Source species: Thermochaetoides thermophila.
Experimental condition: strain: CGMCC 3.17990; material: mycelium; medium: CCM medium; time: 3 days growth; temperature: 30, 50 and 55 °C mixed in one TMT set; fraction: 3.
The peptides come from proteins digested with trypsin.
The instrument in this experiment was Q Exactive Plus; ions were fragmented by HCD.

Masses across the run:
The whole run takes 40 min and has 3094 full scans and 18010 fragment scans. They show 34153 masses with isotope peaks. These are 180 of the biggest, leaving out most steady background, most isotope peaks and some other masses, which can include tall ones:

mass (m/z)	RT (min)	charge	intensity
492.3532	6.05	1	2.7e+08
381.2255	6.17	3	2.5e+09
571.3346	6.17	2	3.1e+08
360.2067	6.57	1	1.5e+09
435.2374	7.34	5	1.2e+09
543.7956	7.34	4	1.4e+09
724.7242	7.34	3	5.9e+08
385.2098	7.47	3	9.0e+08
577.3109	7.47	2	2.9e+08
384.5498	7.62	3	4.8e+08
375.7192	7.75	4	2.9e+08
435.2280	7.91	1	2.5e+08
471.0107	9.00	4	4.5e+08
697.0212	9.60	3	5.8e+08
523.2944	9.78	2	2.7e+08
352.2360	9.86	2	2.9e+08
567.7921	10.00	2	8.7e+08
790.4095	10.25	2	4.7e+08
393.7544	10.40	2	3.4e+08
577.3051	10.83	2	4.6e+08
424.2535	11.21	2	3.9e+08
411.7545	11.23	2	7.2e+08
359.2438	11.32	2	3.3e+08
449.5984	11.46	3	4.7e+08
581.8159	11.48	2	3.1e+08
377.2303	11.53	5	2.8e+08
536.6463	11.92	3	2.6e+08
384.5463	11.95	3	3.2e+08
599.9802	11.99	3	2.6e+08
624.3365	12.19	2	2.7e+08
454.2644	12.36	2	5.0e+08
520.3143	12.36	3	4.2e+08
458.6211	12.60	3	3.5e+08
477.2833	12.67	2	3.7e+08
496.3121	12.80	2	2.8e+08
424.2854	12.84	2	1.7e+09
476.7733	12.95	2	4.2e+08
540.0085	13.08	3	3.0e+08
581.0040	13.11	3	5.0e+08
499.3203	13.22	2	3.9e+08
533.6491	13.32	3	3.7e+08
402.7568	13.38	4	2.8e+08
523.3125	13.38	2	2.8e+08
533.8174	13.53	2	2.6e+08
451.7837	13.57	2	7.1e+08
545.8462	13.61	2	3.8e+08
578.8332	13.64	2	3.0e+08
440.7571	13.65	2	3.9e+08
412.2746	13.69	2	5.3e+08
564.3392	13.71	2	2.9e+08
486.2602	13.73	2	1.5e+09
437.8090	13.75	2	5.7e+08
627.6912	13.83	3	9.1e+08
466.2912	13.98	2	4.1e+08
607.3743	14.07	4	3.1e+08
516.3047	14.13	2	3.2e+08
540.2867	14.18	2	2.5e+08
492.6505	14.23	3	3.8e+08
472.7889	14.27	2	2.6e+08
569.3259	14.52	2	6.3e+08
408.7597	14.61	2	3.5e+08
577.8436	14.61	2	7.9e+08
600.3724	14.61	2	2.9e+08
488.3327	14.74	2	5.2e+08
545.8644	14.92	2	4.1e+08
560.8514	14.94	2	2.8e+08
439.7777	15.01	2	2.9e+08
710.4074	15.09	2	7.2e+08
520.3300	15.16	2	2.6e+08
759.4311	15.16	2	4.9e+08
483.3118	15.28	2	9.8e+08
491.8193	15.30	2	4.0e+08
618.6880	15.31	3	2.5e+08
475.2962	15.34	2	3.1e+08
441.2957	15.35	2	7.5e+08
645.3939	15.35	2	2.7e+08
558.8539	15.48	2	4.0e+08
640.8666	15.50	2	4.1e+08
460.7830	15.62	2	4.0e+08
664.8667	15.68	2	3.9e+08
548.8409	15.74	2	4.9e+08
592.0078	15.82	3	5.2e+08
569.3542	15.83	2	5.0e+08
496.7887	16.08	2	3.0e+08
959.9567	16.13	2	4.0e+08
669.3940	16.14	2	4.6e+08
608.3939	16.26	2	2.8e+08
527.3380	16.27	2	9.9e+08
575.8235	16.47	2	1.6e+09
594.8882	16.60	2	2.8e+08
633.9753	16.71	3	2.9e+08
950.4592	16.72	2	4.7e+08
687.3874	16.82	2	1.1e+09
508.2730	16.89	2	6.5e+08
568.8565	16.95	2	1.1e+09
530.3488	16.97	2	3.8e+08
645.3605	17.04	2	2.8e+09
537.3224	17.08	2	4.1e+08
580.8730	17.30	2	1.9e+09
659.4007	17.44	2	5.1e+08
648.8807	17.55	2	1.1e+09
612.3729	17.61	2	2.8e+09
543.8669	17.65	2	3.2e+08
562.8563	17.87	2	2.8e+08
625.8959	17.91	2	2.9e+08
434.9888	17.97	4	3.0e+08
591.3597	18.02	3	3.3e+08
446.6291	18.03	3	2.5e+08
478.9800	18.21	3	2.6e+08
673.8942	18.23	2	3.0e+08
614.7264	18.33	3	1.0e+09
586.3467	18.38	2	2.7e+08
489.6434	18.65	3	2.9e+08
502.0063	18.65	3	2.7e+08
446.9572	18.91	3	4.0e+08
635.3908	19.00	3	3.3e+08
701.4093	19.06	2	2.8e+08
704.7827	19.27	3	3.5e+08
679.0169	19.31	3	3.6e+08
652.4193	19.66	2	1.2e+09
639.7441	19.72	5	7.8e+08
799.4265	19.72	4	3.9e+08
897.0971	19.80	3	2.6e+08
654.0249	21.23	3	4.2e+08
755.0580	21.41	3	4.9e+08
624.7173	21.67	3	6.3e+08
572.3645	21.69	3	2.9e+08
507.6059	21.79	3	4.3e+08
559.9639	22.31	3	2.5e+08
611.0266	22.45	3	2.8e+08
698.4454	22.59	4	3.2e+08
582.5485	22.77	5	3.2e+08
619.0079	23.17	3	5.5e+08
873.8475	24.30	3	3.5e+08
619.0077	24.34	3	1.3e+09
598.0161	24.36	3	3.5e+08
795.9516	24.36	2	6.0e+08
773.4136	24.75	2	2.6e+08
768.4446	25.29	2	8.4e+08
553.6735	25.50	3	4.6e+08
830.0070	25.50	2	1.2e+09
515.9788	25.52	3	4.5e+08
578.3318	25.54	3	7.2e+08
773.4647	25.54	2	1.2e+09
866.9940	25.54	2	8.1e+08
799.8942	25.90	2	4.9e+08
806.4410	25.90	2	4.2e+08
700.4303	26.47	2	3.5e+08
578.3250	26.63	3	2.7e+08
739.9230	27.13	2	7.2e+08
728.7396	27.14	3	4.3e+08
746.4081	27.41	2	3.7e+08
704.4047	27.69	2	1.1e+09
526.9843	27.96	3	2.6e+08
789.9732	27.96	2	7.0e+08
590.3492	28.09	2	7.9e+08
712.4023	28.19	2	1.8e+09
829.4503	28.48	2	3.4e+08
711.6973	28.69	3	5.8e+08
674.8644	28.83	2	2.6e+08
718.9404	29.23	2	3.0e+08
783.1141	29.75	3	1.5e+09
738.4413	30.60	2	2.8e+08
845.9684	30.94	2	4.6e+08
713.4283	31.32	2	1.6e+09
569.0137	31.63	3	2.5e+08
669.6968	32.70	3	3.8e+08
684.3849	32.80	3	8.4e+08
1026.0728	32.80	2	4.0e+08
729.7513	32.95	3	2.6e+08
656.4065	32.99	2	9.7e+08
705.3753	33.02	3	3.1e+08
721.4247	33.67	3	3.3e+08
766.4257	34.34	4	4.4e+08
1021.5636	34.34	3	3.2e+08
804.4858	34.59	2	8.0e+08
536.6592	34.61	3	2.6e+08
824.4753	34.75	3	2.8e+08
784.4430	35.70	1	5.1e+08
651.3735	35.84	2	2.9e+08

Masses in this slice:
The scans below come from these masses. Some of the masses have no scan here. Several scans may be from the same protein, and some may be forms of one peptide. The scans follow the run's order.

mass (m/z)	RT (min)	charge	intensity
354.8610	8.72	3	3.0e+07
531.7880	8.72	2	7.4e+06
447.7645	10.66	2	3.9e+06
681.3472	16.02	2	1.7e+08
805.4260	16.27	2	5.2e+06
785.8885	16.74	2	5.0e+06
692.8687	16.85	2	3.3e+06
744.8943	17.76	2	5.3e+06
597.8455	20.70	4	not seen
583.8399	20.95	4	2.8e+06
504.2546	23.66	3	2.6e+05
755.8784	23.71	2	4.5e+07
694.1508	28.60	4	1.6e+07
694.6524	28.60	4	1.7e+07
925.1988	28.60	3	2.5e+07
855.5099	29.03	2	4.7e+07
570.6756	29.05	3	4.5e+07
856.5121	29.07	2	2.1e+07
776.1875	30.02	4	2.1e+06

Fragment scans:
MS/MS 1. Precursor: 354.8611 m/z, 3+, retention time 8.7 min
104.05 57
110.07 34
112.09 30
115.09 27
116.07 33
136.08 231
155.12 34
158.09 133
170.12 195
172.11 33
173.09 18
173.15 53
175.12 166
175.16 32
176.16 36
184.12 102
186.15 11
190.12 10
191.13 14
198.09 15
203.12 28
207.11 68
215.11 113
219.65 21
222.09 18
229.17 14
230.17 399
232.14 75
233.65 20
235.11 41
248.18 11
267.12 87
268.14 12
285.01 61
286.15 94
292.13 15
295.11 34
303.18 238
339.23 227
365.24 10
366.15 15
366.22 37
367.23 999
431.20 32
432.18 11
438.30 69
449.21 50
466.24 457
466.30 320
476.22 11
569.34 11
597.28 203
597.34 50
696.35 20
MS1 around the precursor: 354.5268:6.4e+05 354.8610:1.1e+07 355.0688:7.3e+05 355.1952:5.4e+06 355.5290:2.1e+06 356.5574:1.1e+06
Peak annotations: y1 175.12 | y2 232.14 | y3 303.18 | y4 466.24 | y5 597.28 | y6 696.35 | b1 367.23 | b1^2 184.12 | b2 466.30 | b2^2 233.65 | b3 597.34 | y1-17 158.09 | y2-17 215.11 | y3-17 286.15 | y4-17 449.21 | a1 339.23 | a2 438.30 | a3 569.34 | internal YA-28 207.11 | internal YA 235.11 | internal MY-28 267.12 | internal YAG 292.13 | internal MY 295.11 | internal MYA 366.15 | immonium M 104.05 | immonium H 110.07 | immonium R-17 112.09 | immonium Y 136.08 | cleaved tag 230.17
Top hit: (tmt)-HVMYAGR - confident
Protein: 2-oxoglutarate dehydrogenase, mitochondrial (CTHT_0001270, G0RZ09, Chaetomium thermophilum)

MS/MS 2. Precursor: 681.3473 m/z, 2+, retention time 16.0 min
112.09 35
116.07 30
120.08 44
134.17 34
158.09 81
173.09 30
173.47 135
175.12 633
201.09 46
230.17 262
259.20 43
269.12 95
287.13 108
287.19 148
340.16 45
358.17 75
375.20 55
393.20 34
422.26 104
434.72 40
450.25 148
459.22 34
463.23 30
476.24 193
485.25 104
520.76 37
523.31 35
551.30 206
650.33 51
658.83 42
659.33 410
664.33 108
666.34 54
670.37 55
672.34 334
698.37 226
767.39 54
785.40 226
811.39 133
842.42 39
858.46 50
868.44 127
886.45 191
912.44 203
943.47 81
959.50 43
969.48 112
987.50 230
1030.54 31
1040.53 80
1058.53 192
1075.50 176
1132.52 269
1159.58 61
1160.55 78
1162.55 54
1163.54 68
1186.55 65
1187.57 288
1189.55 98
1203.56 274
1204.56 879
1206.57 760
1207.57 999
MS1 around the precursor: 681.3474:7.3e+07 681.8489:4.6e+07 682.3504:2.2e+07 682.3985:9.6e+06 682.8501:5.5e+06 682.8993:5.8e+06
Peak annotations: y1 175.12 | y3 375.20 | y4 476.24 | y6 664.33 | y7 811.39 | y8 912.44 | y9 1075.50 | b1 287.19 | b2 450.25 | b3 551.30 | b4 698.37 | b5 785.40 | b6 886.45 | b7 987.50 | b8 1058.53 | b9 1187.57 | y1-17 158.09 | y2-17 287.13 | y3-17 358.17 | y4-17 459.22 | b5-18 767.39 | b6-18 868.44 | b7-18 969.48 | b8-18 1040.53 | a1 259.20 | a2 422.26 | a3 523.31 | a4 670.37 | a6 858.46 | a7 959.50 | a8 1030.54 | a9 1159.58 | p-18^2 672.34 | internal TA 173.09 | internal AE 201.09 | immonium R-17 112.09 | immonium F 120.08 | cleaved tag 230.17
Top hit: (tmt)-GYTFSTTAER - confident
Protein: Actin (CTHT_0062070, G0SE15, Chaetomium thermophilum)

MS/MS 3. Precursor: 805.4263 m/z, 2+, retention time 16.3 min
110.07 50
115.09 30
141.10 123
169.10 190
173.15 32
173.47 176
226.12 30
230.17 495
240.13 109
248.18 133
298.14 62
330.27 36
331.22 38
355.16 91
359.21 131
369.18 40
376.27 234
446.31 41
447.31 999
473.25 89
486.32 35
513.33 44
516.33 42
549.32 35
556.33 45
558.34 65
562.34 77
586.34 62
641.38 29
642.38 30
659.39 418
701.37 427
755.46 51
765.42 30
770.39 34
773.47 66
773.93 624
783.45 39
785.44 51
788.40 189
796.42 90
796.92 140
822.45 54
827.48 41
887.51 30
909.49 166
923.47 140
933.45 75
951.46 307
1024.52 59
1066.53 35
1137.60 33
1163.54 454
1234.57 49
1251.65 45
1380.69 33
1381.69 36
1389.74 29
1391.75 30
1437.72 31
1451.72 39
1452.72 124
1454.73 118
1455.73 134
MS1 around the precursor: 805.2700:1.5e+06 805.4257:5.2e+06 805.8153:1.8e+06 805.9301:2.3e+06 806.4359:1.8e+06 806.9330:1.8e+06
Peak annotations: y1 376.27 | y2 447.31 | y3 562.34 | y4 659.39 | y5 822.45 | y6 909.49 | y7 1024.52 | y8 1137.60 | y9 1251.65 | b1 359.21 | b2 473.25 | b3 586.34 | b4 701.37 | b5 788.40 | b6 951.46 | b8 1163.54 | b9 1234.57 | y4-18 641.38 | b5-18 770.39 | b6-18 933.45 | a1 331.22 | a3 558.34 | a6 923.47 | p-18^2 796.42 | p-17^2 796.92 | cleaved tag 230.17
Top hit: (tmt)-ENLDSYPN(deam)AK(tmt) - confident
Protein: 2-oxoglutarate dehydrogenase, mitochondrial (CTHT_0001270, G0RZ09, Chaetomium thermophilum)

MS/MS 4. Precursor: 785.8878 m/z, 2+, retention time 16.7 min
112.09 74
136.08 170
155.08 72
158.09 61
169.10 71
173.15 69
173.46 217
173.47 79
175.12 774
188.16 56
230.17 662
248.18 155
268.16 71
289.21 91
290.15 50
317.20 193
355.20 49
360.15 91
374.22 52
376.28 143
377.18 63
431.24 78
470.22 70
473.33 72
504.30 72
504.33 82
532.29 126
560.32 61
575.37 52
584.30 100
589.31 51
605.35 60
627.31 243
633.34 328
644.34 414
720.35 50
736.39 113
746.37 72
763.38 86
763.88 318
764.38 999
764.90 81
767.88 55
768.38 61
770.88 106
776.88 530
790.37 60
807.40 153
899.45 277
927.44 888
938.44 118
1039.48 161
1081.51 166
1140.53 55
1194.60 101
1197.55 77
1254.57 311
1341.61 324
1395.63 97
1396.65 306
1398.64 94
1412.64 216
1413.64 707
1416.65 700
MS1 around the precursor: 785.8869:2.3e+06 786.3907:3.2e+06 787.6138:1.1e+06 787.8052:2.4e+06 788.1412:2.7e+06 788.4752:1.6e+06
Peak annotations: y1 175.12 | y2 290.15 | y3 377.18 | y6 644.34 | y7 807.40 | y8 938.44 | y9 1039.48 | y10 1140.53 | y11 1197.55 | y12 1254.57 | b1 317.20 | b2 374.22 | b3 431.24 | b4 532.29 | b5 633.34 | b6 764.38 | b7 927.44 | b9 1081.51 | b10 1194.60 | b12 1396.65 | y1-17 158.09 | y3-17 360.15 | y6-17 627.31 | y7-17 790.37 | b6-18 746.37 | a1 289.21 | a4 504.30 | a5 605.35 | a6 736.39 | a7 899.45 | p-18^2 776.88 | internal PG 155.08 | internal PGL 268.16 | internal PGLS 355.20 | internal PGLSD 470.22 | immonium R-17 112.09 | immonium Y 136.08 | cleaved tag 230.17
Top hit: (tmt)-SGGTTMYPGLSDR - confident
Protein: Actin (CTHT_0062070, G0SE15, Chaetomium thermophilum)

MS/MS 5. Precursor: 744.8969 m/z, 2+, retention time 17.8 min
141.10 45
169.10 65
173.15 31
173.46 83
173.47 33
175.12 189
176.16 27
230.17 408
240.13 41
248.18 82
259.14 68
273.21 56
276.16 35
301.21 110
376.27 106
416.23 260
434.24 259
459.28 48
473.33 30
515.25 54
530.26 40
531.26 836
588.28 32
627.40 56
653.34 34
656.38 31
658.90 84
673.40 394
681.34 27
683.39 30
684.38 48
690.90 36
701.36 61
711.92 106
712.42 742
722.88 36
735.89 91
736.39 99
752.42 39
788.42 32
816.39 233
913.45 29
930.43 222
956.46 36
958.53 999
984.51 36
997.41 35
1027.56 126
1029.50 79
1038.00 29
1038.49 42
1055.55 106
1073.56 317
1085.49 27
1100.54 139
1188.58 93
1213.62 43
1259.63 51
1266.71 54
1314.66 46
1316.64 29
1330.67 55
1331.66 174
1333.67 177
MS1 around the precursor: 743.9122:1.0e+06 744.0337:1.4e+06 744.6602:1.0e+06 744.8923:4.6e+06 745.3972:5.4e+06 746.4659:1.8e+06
Peak annotations: y1 175.12 | y2 276.16 | y6 673.40 | y7 788.42 | y9 958.53 | y10 1073.56 | y11 1188.58 | b1 301.21 | b2 416.23 | b3 531.26 | b4 588.28 | b5 701.36 | b6 816.39 | b7 930.43 | b8 1029.50 | b9 1100.54 | b10 1213.62 | y2-17 259.14 | y6-17 656.38 | y10-18 1055.55 | a1 273.21 | p-18^2 735.89 | cleaved tag 230.17 | p-18^2 isotope 736.39
Top hit: (tmt)-ADN(deam)GLDNVAITR - confident
Protein: 2-oxoglutarate dehydrogenase, mitochondrial (CTHT_0001270, G0RZ09, Chaetomium thermophilum)

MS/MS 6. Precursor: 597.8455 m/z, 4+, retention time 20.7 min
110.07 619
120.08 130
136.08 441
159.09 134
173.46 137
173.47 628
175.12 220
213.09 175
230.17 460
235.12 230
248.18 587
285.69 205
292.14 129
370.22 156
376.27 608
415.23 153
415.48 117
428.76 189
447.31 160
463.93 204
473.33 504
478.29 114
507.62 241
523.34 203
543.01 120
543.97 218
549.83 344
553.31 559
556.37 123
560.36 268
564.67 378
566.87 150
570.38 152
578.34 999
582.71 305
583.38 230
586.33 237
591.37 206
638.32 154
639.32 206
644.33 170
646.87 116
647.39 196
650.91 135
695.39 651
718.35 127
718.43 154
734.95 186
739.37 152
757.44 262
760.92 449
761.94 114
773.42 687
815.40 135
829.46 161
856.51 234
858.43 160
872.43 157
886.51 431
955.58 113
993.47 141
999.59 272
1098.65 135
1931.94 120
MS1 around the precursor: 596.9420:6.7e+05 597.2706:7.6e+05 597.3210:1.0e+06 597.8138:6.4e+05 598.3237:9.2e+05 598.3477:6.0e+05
Peak annotations: y1 376.27 | y8 1098.65 | y8^2 549.83 | y9^2 646.87 | y10^2 695.39 | y10^3 463.93 | b5 773.42 | b6 886.51 | b7 999.59 | immonium H 110.07 | cleaved tag 230.17
Top hit: (tmt)-ELATEILPH(cam)PPTGVDRK(tmt) - unlikely
Protein: 2-oxoglutarate dehydrogenase, mitochondrial (CTHT_0001270, G0RZ09, Chaetomium thermophilum), if the peptide is right

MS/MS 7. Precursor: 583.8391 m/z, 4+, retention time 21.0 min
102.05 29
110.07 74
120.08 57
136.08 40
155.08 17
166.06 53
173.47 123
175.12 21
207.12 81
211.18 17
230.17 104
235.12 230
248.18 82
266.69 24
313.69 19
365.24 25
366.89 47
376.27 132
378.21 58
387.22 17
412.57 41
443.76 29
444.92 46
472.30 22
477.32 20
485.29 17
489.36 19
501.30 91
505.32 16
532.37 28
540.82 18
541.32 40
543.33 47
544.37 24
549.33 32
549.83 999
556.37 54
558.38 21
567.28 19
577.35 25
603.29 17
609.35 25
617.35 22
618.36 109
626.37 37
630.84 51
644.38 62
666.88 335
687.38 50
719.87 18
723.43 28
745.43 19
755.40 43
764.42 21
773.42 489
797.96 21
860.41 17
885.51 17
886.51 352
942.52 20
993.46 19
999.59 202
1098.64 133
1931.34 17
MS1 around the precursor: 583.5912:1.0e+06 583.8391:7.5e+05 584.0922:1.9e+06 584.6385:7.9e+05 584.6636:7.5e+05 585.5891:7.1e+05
Peak annotations: y1 376.27 | y2 532.37 | y2^2 266.69 | y7^2 501.30 | y8 1098.64 | y8^2 549.83 | y8^3 366.89 | y9^2 618.36 | y9^3 412.57 | y10^2 666.88 | y10^3 444.92 | y11^2 723.43 | b2 472.30 | b3 543.33 | b4 644.38 | b5 773.42 | b6 886.51 | b7 999.59 | b9^2 617.35 | y8-18^2 540.82 | y8-17^2 541.32 | y9-18^2 609.35 | b4-18 626.37 | a5 745.43 | internal PH-28 207.12 | internal PH 235.12 | internal PPTGVD 567.28 | immonium E 102.05 | immonium H 110.07 | cleaved tag 230.17
Top hit: (tmt)-ELATEILPHPPTGVDRK(tmt) selected as M+1 - confident
Protein: 2-oxoglutarate dehydrogenase, mitochondrial (CTHT_0001270, G0RZ09, Chaetomium thermophilum)

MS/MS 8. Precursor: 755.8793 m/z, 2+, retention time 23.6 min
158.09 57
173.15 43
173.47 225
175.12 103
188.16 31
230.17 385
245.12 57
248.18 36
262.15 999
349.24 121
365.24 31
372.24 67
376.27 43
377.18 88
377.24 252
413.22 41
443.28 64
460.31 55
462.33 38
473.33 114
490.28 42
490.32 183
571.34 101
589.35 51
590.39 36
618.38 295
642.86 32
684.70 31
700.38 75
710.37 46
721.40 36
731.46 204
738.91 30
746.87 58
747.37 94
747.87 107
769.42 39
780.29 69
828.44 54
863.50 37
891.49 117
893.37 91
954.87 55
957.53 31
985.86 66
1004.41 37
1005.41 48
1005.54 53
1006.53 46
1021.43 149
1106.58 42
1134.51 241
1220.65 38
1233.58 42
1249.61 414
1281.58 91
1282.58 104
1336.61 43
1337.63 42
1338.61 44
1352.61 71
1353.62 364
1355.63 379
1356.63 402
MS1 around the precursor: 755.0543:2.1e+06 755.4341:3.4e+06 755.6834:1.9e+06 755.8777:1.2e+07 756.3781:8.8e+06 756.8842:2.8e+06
Peak annotations: y1 175.12 | y2 262.15 | y3 377.18 | y6 780.29 | y7 893.37 | y8 1021.43 | y9 1134.51 | b1 377.24 | b2 490.32 | b3 618.38 | b4 731.46 | b5 891.49 | b6 1005.54 | b8 1249.61 | y1-17 158.09 | y2-17 245.12 | y8-17 1004.41 | a1 349.24 | a2 462.33 | a3 590.39 | a5 863.50 | p-18^2 746.87 | p-17^2 747.37 | cleaved tag 230.17 | p-17^2 isotope 747.87
Top hit: (tmt)-FLQLC(cam)NEDSR - confident
Protein: 2-oxoglutarate dehydrogenase, mitochondrial (CTHT_0001270, G0RZ09, Chaetomium thermophilum)

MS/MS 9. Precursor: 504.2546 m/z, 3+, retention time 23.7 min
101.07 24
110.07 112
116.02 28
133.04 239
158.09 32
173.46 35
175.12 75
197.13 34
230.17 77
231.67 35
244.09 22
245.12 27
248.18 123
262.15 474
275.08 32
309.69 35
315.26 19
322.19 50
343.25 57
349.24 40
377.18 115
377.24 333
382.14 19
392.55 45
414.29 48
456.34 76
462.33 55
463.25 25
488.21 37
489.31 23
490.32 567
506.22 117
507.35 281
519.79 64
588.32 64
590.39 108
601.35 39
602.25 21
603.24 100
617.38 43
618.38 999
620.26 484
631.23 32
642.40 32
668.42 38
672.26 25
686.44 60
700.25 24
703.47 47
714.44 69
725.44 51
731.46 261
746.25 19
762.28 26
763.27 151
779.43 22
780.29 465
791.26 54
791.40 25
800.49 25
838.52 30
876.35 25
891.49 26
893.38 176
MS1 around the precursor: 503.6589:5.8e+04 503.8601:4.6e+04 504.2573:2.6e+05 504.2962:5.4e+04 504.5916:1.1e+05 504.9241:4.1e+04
The same neutral mass as scan 8, at another charge and at about the same time. The peaks in common include scan 8's b3, b4, b5, y1, y2, y3, y6 and y7.
Peak annotations: y1 175.12 | y2 262.15 | y3 377.18 | y4 506.22 | y5 620.26 | y6 780.29 | y7 893.38 | b1 377.24 | b2 490.32 | b3 618.38 | b4 731.46 | b5 891.49 | y1-17 158.09 | y2-17 245.12 | y4-18 488.21 | y5-18 602.25 | y5-17 603.24 | y6-18 762.28 | y6-17 763.27 | y6-17^2 382.14 | y7-17 876.35 | b3-17 601.35 | b4-17 714.44 | a1 349.24 | a2 462.33 | a3 590.39 | a4 703.47 | internal NE 244.09 | internal C(cam)N 275.08 | immonium Q 101.07 | immonium C(cam) 133.04 | cleaved tag 230.17
Top hit: (tmt)-FLQLC(cam)NEDSR - confident
Protein: 2-oxoglutarate dehydrogenase, mitochondrial (CTHT_0001270, G0RZ09, Chaetomium thermophilum)

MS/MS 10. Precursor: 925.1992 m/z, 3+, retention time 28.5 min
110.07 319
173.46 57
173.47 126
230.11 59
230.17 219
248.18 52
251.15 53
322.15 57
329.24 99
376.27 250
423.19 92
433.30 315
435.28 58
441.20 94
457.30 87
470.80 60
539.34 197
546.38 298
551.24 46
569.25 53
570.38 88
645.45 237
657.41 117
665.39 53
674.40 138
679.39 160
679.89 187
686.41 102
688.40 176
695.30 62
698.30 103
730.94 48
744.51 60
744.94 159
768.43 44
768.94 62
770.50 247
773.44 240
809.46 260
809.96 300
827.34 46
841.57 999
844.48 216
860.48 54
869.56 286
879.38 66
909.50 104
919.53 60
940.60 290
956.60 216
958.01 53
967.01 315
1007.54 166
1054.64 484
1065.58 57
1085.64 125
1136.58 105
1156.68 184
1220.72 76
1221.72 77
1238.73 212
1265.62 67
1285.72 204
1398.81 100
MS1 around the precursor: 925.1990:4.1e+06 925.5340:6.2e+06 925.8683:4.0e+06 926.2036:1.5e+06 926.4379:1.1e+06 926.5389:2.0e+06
Peak annotations: y1 376.27 | y2 433.30 | y3 546.38 | y4 645.45 | y5 744.51 | y6 841.57 | y7 956.60 | y8 1085.64 | y9 1156.68 | y10 1285.72 | y11 1398.81 | y12^2 768.43 | y14^2 860.48 | b1 329.24 | b2 457.30 | b3 570.38 | b4 657.41 | b5 770.50 | b6 869.56 | b7 940.60 | b8 1054.64 | b10 1238.73 | b11^2 688.40 | b12^2 744.94 | b13^2 809.46 | b15^2 909.50 | b16^2 967.01 | b10-18 1220.72 | b11-18^2 679.39 | b16-18^2 958.01 | p-17^3 919.53 | internal HL 251.15 | internal PSH 322.15 | internal EDPV 441.20 | immonium H 110.07 | cleaved tag 230.17 | b11-18^2 isotope 679.89 | y12^2 isotope 768.94 | b13^2 isotope 809.96 | b10-18 isotope 1221.72
Top hit: (tmt)-VQLSLVANPSHLEAEDPVVLGK(tmt) - confident
Protein: 2-oxoglutarate dehydrogenase, mitochondrial (CTHT_0001270, G0RZ09, Chaetomium thermophilum)

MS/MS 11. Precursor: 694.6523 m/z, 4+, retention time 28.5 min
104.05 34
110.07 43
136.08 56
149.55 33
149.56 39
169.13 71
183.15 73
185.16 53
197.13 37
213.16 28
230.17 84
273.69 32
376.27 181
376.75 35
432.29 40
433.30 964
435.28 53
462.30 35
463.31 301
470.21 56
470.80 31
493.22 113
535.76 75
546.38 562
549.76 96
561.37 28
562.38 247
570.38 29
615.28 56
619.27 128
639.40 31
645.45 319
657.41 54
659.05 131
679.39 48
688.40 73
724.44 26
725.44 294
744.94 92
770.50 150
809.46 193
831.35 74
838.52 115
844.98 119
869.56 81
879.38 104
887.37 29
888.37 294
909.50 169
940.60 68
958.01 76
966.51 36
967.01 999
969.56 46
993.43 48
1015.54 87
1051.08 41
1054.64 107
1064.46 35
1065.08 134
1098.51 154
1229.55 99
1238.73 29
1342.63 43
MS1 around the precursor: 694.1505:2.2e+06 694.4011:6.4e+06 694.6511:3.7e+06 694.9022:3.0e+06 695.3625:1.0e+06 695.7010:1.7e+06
Peak annotations: y1 376.27 | y2 433.30 | y3 546.38 | y3^2 273.69 | y4 645.45 | b3 570.38 | b4 657.41 | b5 770.50 | b6 869.56 | b7 940.60 | b8 1054.64 | b10 1238.73 | b11^2 688.40 | b12^2 744.94 | b13^2 809.46 | b14^2 844.98 | b15^2 909.50 | b16^2 967.01 | b17^2 1015.54 | b18^2 1065.08 | b4-18 639.40 | b11-18^2 679.39 | b16-18^2 958.01 | internal PV-28 169.13 | internal LV-28 185.16 | internal PV 197.13 | internal LV 213.16 | immonium H 110.07 | cleaved tag 230.17
Top hit: (tmt)-VQLSLVANPSHLEAEDPVVLGK(tmt) selected as M+2 - confident
Protein: 2-oxoglutarate dehydrogenase, mitochondrial (CTHT_0001270, G0RZ09, Chaetomium thermophilum)

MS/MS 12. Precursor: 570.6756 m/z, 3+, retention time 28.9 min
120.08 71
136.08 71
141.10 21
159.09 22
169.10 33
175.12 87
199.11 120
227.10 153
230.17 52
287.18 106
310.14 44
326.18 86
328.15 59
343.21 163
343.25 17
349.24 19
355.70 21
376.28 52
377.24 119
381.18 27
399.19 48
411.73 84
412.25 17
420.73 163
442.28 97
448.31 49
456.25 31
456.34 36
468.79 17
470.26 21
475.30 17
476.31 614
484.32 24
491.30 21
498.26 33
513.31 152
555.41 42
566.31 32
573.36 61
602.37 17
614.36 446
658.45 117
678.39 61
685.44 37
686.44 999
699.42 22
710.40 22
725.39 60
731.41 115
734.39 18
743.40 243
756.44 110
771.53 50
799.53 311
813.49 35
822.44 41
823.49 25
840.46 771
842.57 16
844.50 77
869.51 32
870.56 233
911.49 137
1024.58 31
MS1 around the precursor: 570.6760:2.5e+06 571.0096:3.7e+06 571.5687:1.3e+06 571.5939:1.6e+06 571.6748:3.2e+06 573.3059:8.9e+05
Peak annotations: y1 175.12 | y3 343.21 | y4 442.28 | y5 513.31 | y6 614.36 | y7 743.40 | y8 840.46 | y8^2 420.73 | y9 911.49 | y9^2 456.25 | y10 1024.58 | b1 377.24 | b2 476.31 | b3 573.36 | b4 686.44 | b5 799.53 | b6 870.56 | y3-17 326.18 | y7-18 725.39 | y8-18 822.44 | y8-18^2 411.73 | a1 349.24 | a2 448.31 | a4 658.45 | a5 771.53 | a6 842.57 | internal AP-28 141.10 | internal AP 169.10 | internal PE-28 199.11 | internal PE 227.10 | internal PET-18 310.14 | internal PET 328.15 | internal APET 399.19 | internal PETAV 498.26 | immonium F 120.08 | cleaved tag 230.17
Top hit: (tmt)-FVPIIAPETAVPAR - confident
Protein: Putative heat shock protein (CTHT_0008010, G0RZX9, Chaetomium thermophilum)
Looks chimeric with: (tmt)-LSATELIGNTPLVR (3+, m/z 571.68): y4 484.32 | b4 602.37 | y6 699.42 | b5 731.41 | y7 756.44 | b6 844.50 | y8 869.51

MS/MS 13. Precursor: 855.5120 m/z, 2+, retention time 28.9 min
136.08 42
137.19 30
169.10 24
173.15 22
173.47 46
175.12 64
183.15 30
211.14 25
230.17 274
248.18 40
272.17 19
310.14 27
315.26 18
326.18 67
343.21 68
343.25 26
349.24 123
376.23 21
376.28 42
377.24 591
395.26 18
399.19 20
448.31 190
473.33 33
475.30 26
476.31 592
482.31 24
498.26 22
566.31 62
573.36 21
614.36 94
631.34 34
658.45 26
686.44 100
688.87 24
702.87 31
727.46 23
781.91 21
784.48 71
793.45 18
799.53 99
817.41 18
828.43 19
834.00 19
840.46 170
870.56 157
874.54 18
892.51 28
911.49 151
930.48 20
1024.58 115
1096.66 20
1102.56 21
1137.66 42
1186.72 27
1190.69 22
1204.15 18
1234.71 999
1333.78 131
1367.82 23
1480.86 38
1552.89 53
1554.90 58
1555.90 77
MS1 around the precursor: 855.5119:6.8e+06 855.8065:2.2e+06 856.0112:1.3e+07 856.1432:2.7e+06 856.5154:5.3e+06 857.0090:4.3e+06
The same neutral mass as scan 12, at another charge and at about the same time. The peaks in common include that scan's b5, b6, y1, y3, y6, y8, y9 and y10.
Peak annotations: y1 175.12 | y3 343.21 | y6 614.36 | y8 840.46 | y9 911.49 | y10 1024.58 | y11 1137.66 | y12 1234.71 | y13 1333.78 | b1 377.24 | b2 476.31 | b3 573.36 | b4 686.44 | b5 799.53 | b6 870.56 | b8 1096.66 | b11 1367.82 | y3-17 326.18 | a1 349.24 | a2 448.31 | a4 658.45 | internal AP 169.10 | internal PI-28 183.15 | internal PI 211.14 | internal PIIA 395.26 | internal APET 399.19 | internal PETAV 498.26 | cleaved tag 230.17
Top hit: (tmt)-FVPIIAPETAVPAR - confident
Protein: Putative heat shock protein (CTHT_0008010, G0RZX9, Chaetomium thermophilum)

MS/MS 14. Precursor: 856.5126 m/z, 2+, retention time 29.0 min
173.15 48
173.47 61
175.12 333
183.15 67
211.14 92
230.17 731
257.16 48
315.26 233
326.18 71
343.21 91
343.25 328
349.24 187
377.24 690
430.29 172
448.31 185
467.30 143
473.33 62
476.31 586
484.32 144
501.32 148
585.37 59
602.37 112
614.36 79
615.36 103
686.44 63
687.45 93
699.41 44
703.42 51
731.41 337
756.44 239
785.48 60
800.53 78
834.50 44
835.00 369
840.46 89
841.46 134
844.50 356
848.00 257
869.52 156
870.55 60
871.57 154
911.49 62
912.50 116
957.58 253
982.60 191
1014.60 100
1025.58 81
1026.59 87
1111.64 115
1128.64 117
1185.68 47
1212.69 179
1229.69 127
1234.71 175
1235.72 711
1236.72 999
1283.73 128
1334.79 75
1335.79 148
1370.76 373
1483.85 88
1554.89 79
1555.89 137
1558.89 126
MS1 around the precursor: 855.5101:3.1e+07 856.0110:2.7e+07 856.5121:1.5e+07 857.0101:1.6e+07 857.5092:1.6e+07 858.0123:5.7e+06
Peak annotations: y1 175.12 | y3 343.21 | y6 614.36 | y8 840.46 | y9 911.49 | y12 1234.71 | b1 377.24 | b2 476.31 | b4 686.44 | y3-17 326.18 | a1 349.24 | a2 448.31 | cleaved tag 230.17 | b4 isotope 687.45 | y8 isotope 841.46 | y9 isotope 912.50 | y12 isotope 1235.72 | y12 2nd isotope 1236.72
Top hit: (tmt)-FVPIIAPETAVPAR selected as M+2 - confident
Protein: Putative heat shock protein (CTHT_0008010, G0RZX9, Chaetomium thermophilum)

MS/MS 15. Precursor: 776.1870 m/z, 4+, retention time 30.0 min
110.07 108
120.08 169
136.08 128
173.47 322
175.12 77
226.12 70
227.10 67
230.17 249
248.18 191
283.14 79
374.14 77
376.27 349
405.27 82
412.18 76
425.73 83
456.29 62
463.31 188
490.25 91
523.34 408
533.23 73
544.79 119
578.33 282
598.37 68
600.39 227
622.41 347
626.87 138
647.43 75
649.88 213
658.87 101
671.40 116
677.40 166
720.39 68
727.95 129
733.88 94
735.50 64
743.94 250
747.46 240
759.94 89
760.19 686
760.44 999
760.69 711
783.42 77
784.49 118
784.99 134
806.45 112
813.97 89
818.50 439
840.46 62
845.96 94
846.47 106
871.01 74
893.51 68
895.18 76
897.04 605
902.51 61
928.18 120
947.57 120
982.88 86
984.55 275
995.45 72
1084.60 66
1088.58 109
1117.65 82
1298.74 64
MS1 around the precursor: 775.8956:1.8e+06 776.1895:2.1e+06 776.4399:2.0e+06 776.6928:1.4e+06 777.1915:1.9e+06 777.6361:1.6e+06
Peak annotations: y1 175.12 | y9 1298.74 | y9^2 649.88 | y13^2 893.51 | b7^2 658.87 | b10^2 845.96 | b11^2 902.51 | p-64^4 760.19 | immonium F 120.08 | cleaved tag 230.17 | p-64^4 isotope 760.44 | p-64^4 2nd isotope 760.69 | b10^2 isotope 846.47
Top hit: (tmt)-LM(ox)K(tmt)EPQDFLNLPPLLEGC(cam)K(tmt)R - possible
Protein: Uncharacterized protein (CTHT_0069900, G0SHG1, Chaetomium thermophilum), if the peptide is right

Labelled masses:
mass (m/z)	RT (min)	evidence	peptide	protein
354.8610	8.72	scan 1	(tmt)-HVMYAGR	2-oxoglutarate dehydrogenase, mitochondrial (G0RZ09)
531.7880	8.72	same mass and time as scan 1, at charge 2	(tmt)-HVMYAGR	2-oxoglutarate dehydrogenase, mitochondrial (G0RZ09)
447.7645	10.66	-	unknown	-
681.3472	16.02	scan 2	(tmt)-GYTFSTTAER	Actin (G0SE15)
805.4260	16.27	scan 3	(tmt)-ENLDSYPN(deam)AK(tmt)	2-oxoglutarate dehydrogenase, mitochondrial (G0RZ09)
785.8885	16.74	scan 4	(tmt)-SGGTTMYPGLSDR	Actin (G0SE15)
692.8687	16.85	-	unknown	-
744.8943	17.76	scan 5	(tmt)-ADN(deam)GLDNVAITR	2-oxoglutarate dehydrogenase, mitochondrial (G0RZ09)
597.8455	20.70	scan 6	(tmt)-ELATEILPH(cam)PPTGVDRK(tmt) (only a guess)	2-oxoglutarate dehydrogenase, mitochondrial (G0RZ09), if the peptide is right
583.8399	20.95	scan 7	(tmt)-ELATEILPHPPTGVDRK(tmt) selected as M+1	2-oxoglutarate dehydrogenase, mitochondrial (G0RZ09)
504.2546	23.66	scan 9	(tmt)-FLQLC(cam)NEDSR	2-oxoglutarate dehydrogenase, mitochondrial (G0RZ09)
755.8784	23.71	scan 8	(tmt)-FLQLC(cam)NEDSR	2-oxoglutarate dehydrogenase, mitochondrial (G0RZ09)
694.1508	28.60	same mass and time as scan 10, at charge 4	(tmt)-VQLSLVANPSHLEAEDPVVLGK(tmt)	2-oxoglutarate dehydrogenase, mitochondrial (G0RZ09)
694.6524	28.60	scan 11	(tmt)-VQLSLVANPSHLEAEDPVVLGK(tmt) selected as M+2	2-oxoglutarate dehydrogenase, mitochondrial (G0RZ09)
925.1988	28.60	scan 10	(tmt)-VQLSLVANPSHLEAEDPVVLGK(tmt)	2-oxoglutarate dehydrogenase, mitochondrial (G0RZ09)
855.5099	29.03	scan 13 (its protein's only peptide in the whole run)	(tmt)-FVPIIAPETAVPAR	Putative heat shock protein (G0RZX9) (rests on one peptide)
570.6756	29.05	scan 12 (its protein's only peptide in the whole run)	(tmt)-FVPIIAPETAVPAR	Putative heat shock protein (G0RZX9) (rests on one peptide)
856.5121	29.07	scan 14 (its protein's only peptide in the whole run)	(tmt)-FVPIIAPETAVPAR selected as M+2	Putative heat shock protein (G0RZX9) (rests on one peptide)
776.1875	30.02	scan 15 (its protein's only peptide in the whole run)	(tmt)-LM(ox)K(tmt)EPQDFLNLPPLLEGC(cam)K(tmt)R (uncertain)	Uncharacterized protein (G0SHG1), if the peptide is right (rests on one peptide)

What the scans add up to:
- Scans 1, 3, 5, 7, 8, 9, 10 and 11: 6 peptides of 2-oxoglutarate dehydrogenase, mitochondrial (CTHT_0001270, G0RZ09, Chaetomium thermophilum). These scans cover residues 379-400, 610-626, 811-820, 930-941, 955-964 and 1000-1006 of its 1042 residues. Scan 6 may belong here too.
- Scans 2 and 4: 2 peptides of Actin (CTHT_0062070, G0SE15, Chaetomium thermophilum). These scans cover residues 197-206 and 300-312 of its 375 residues.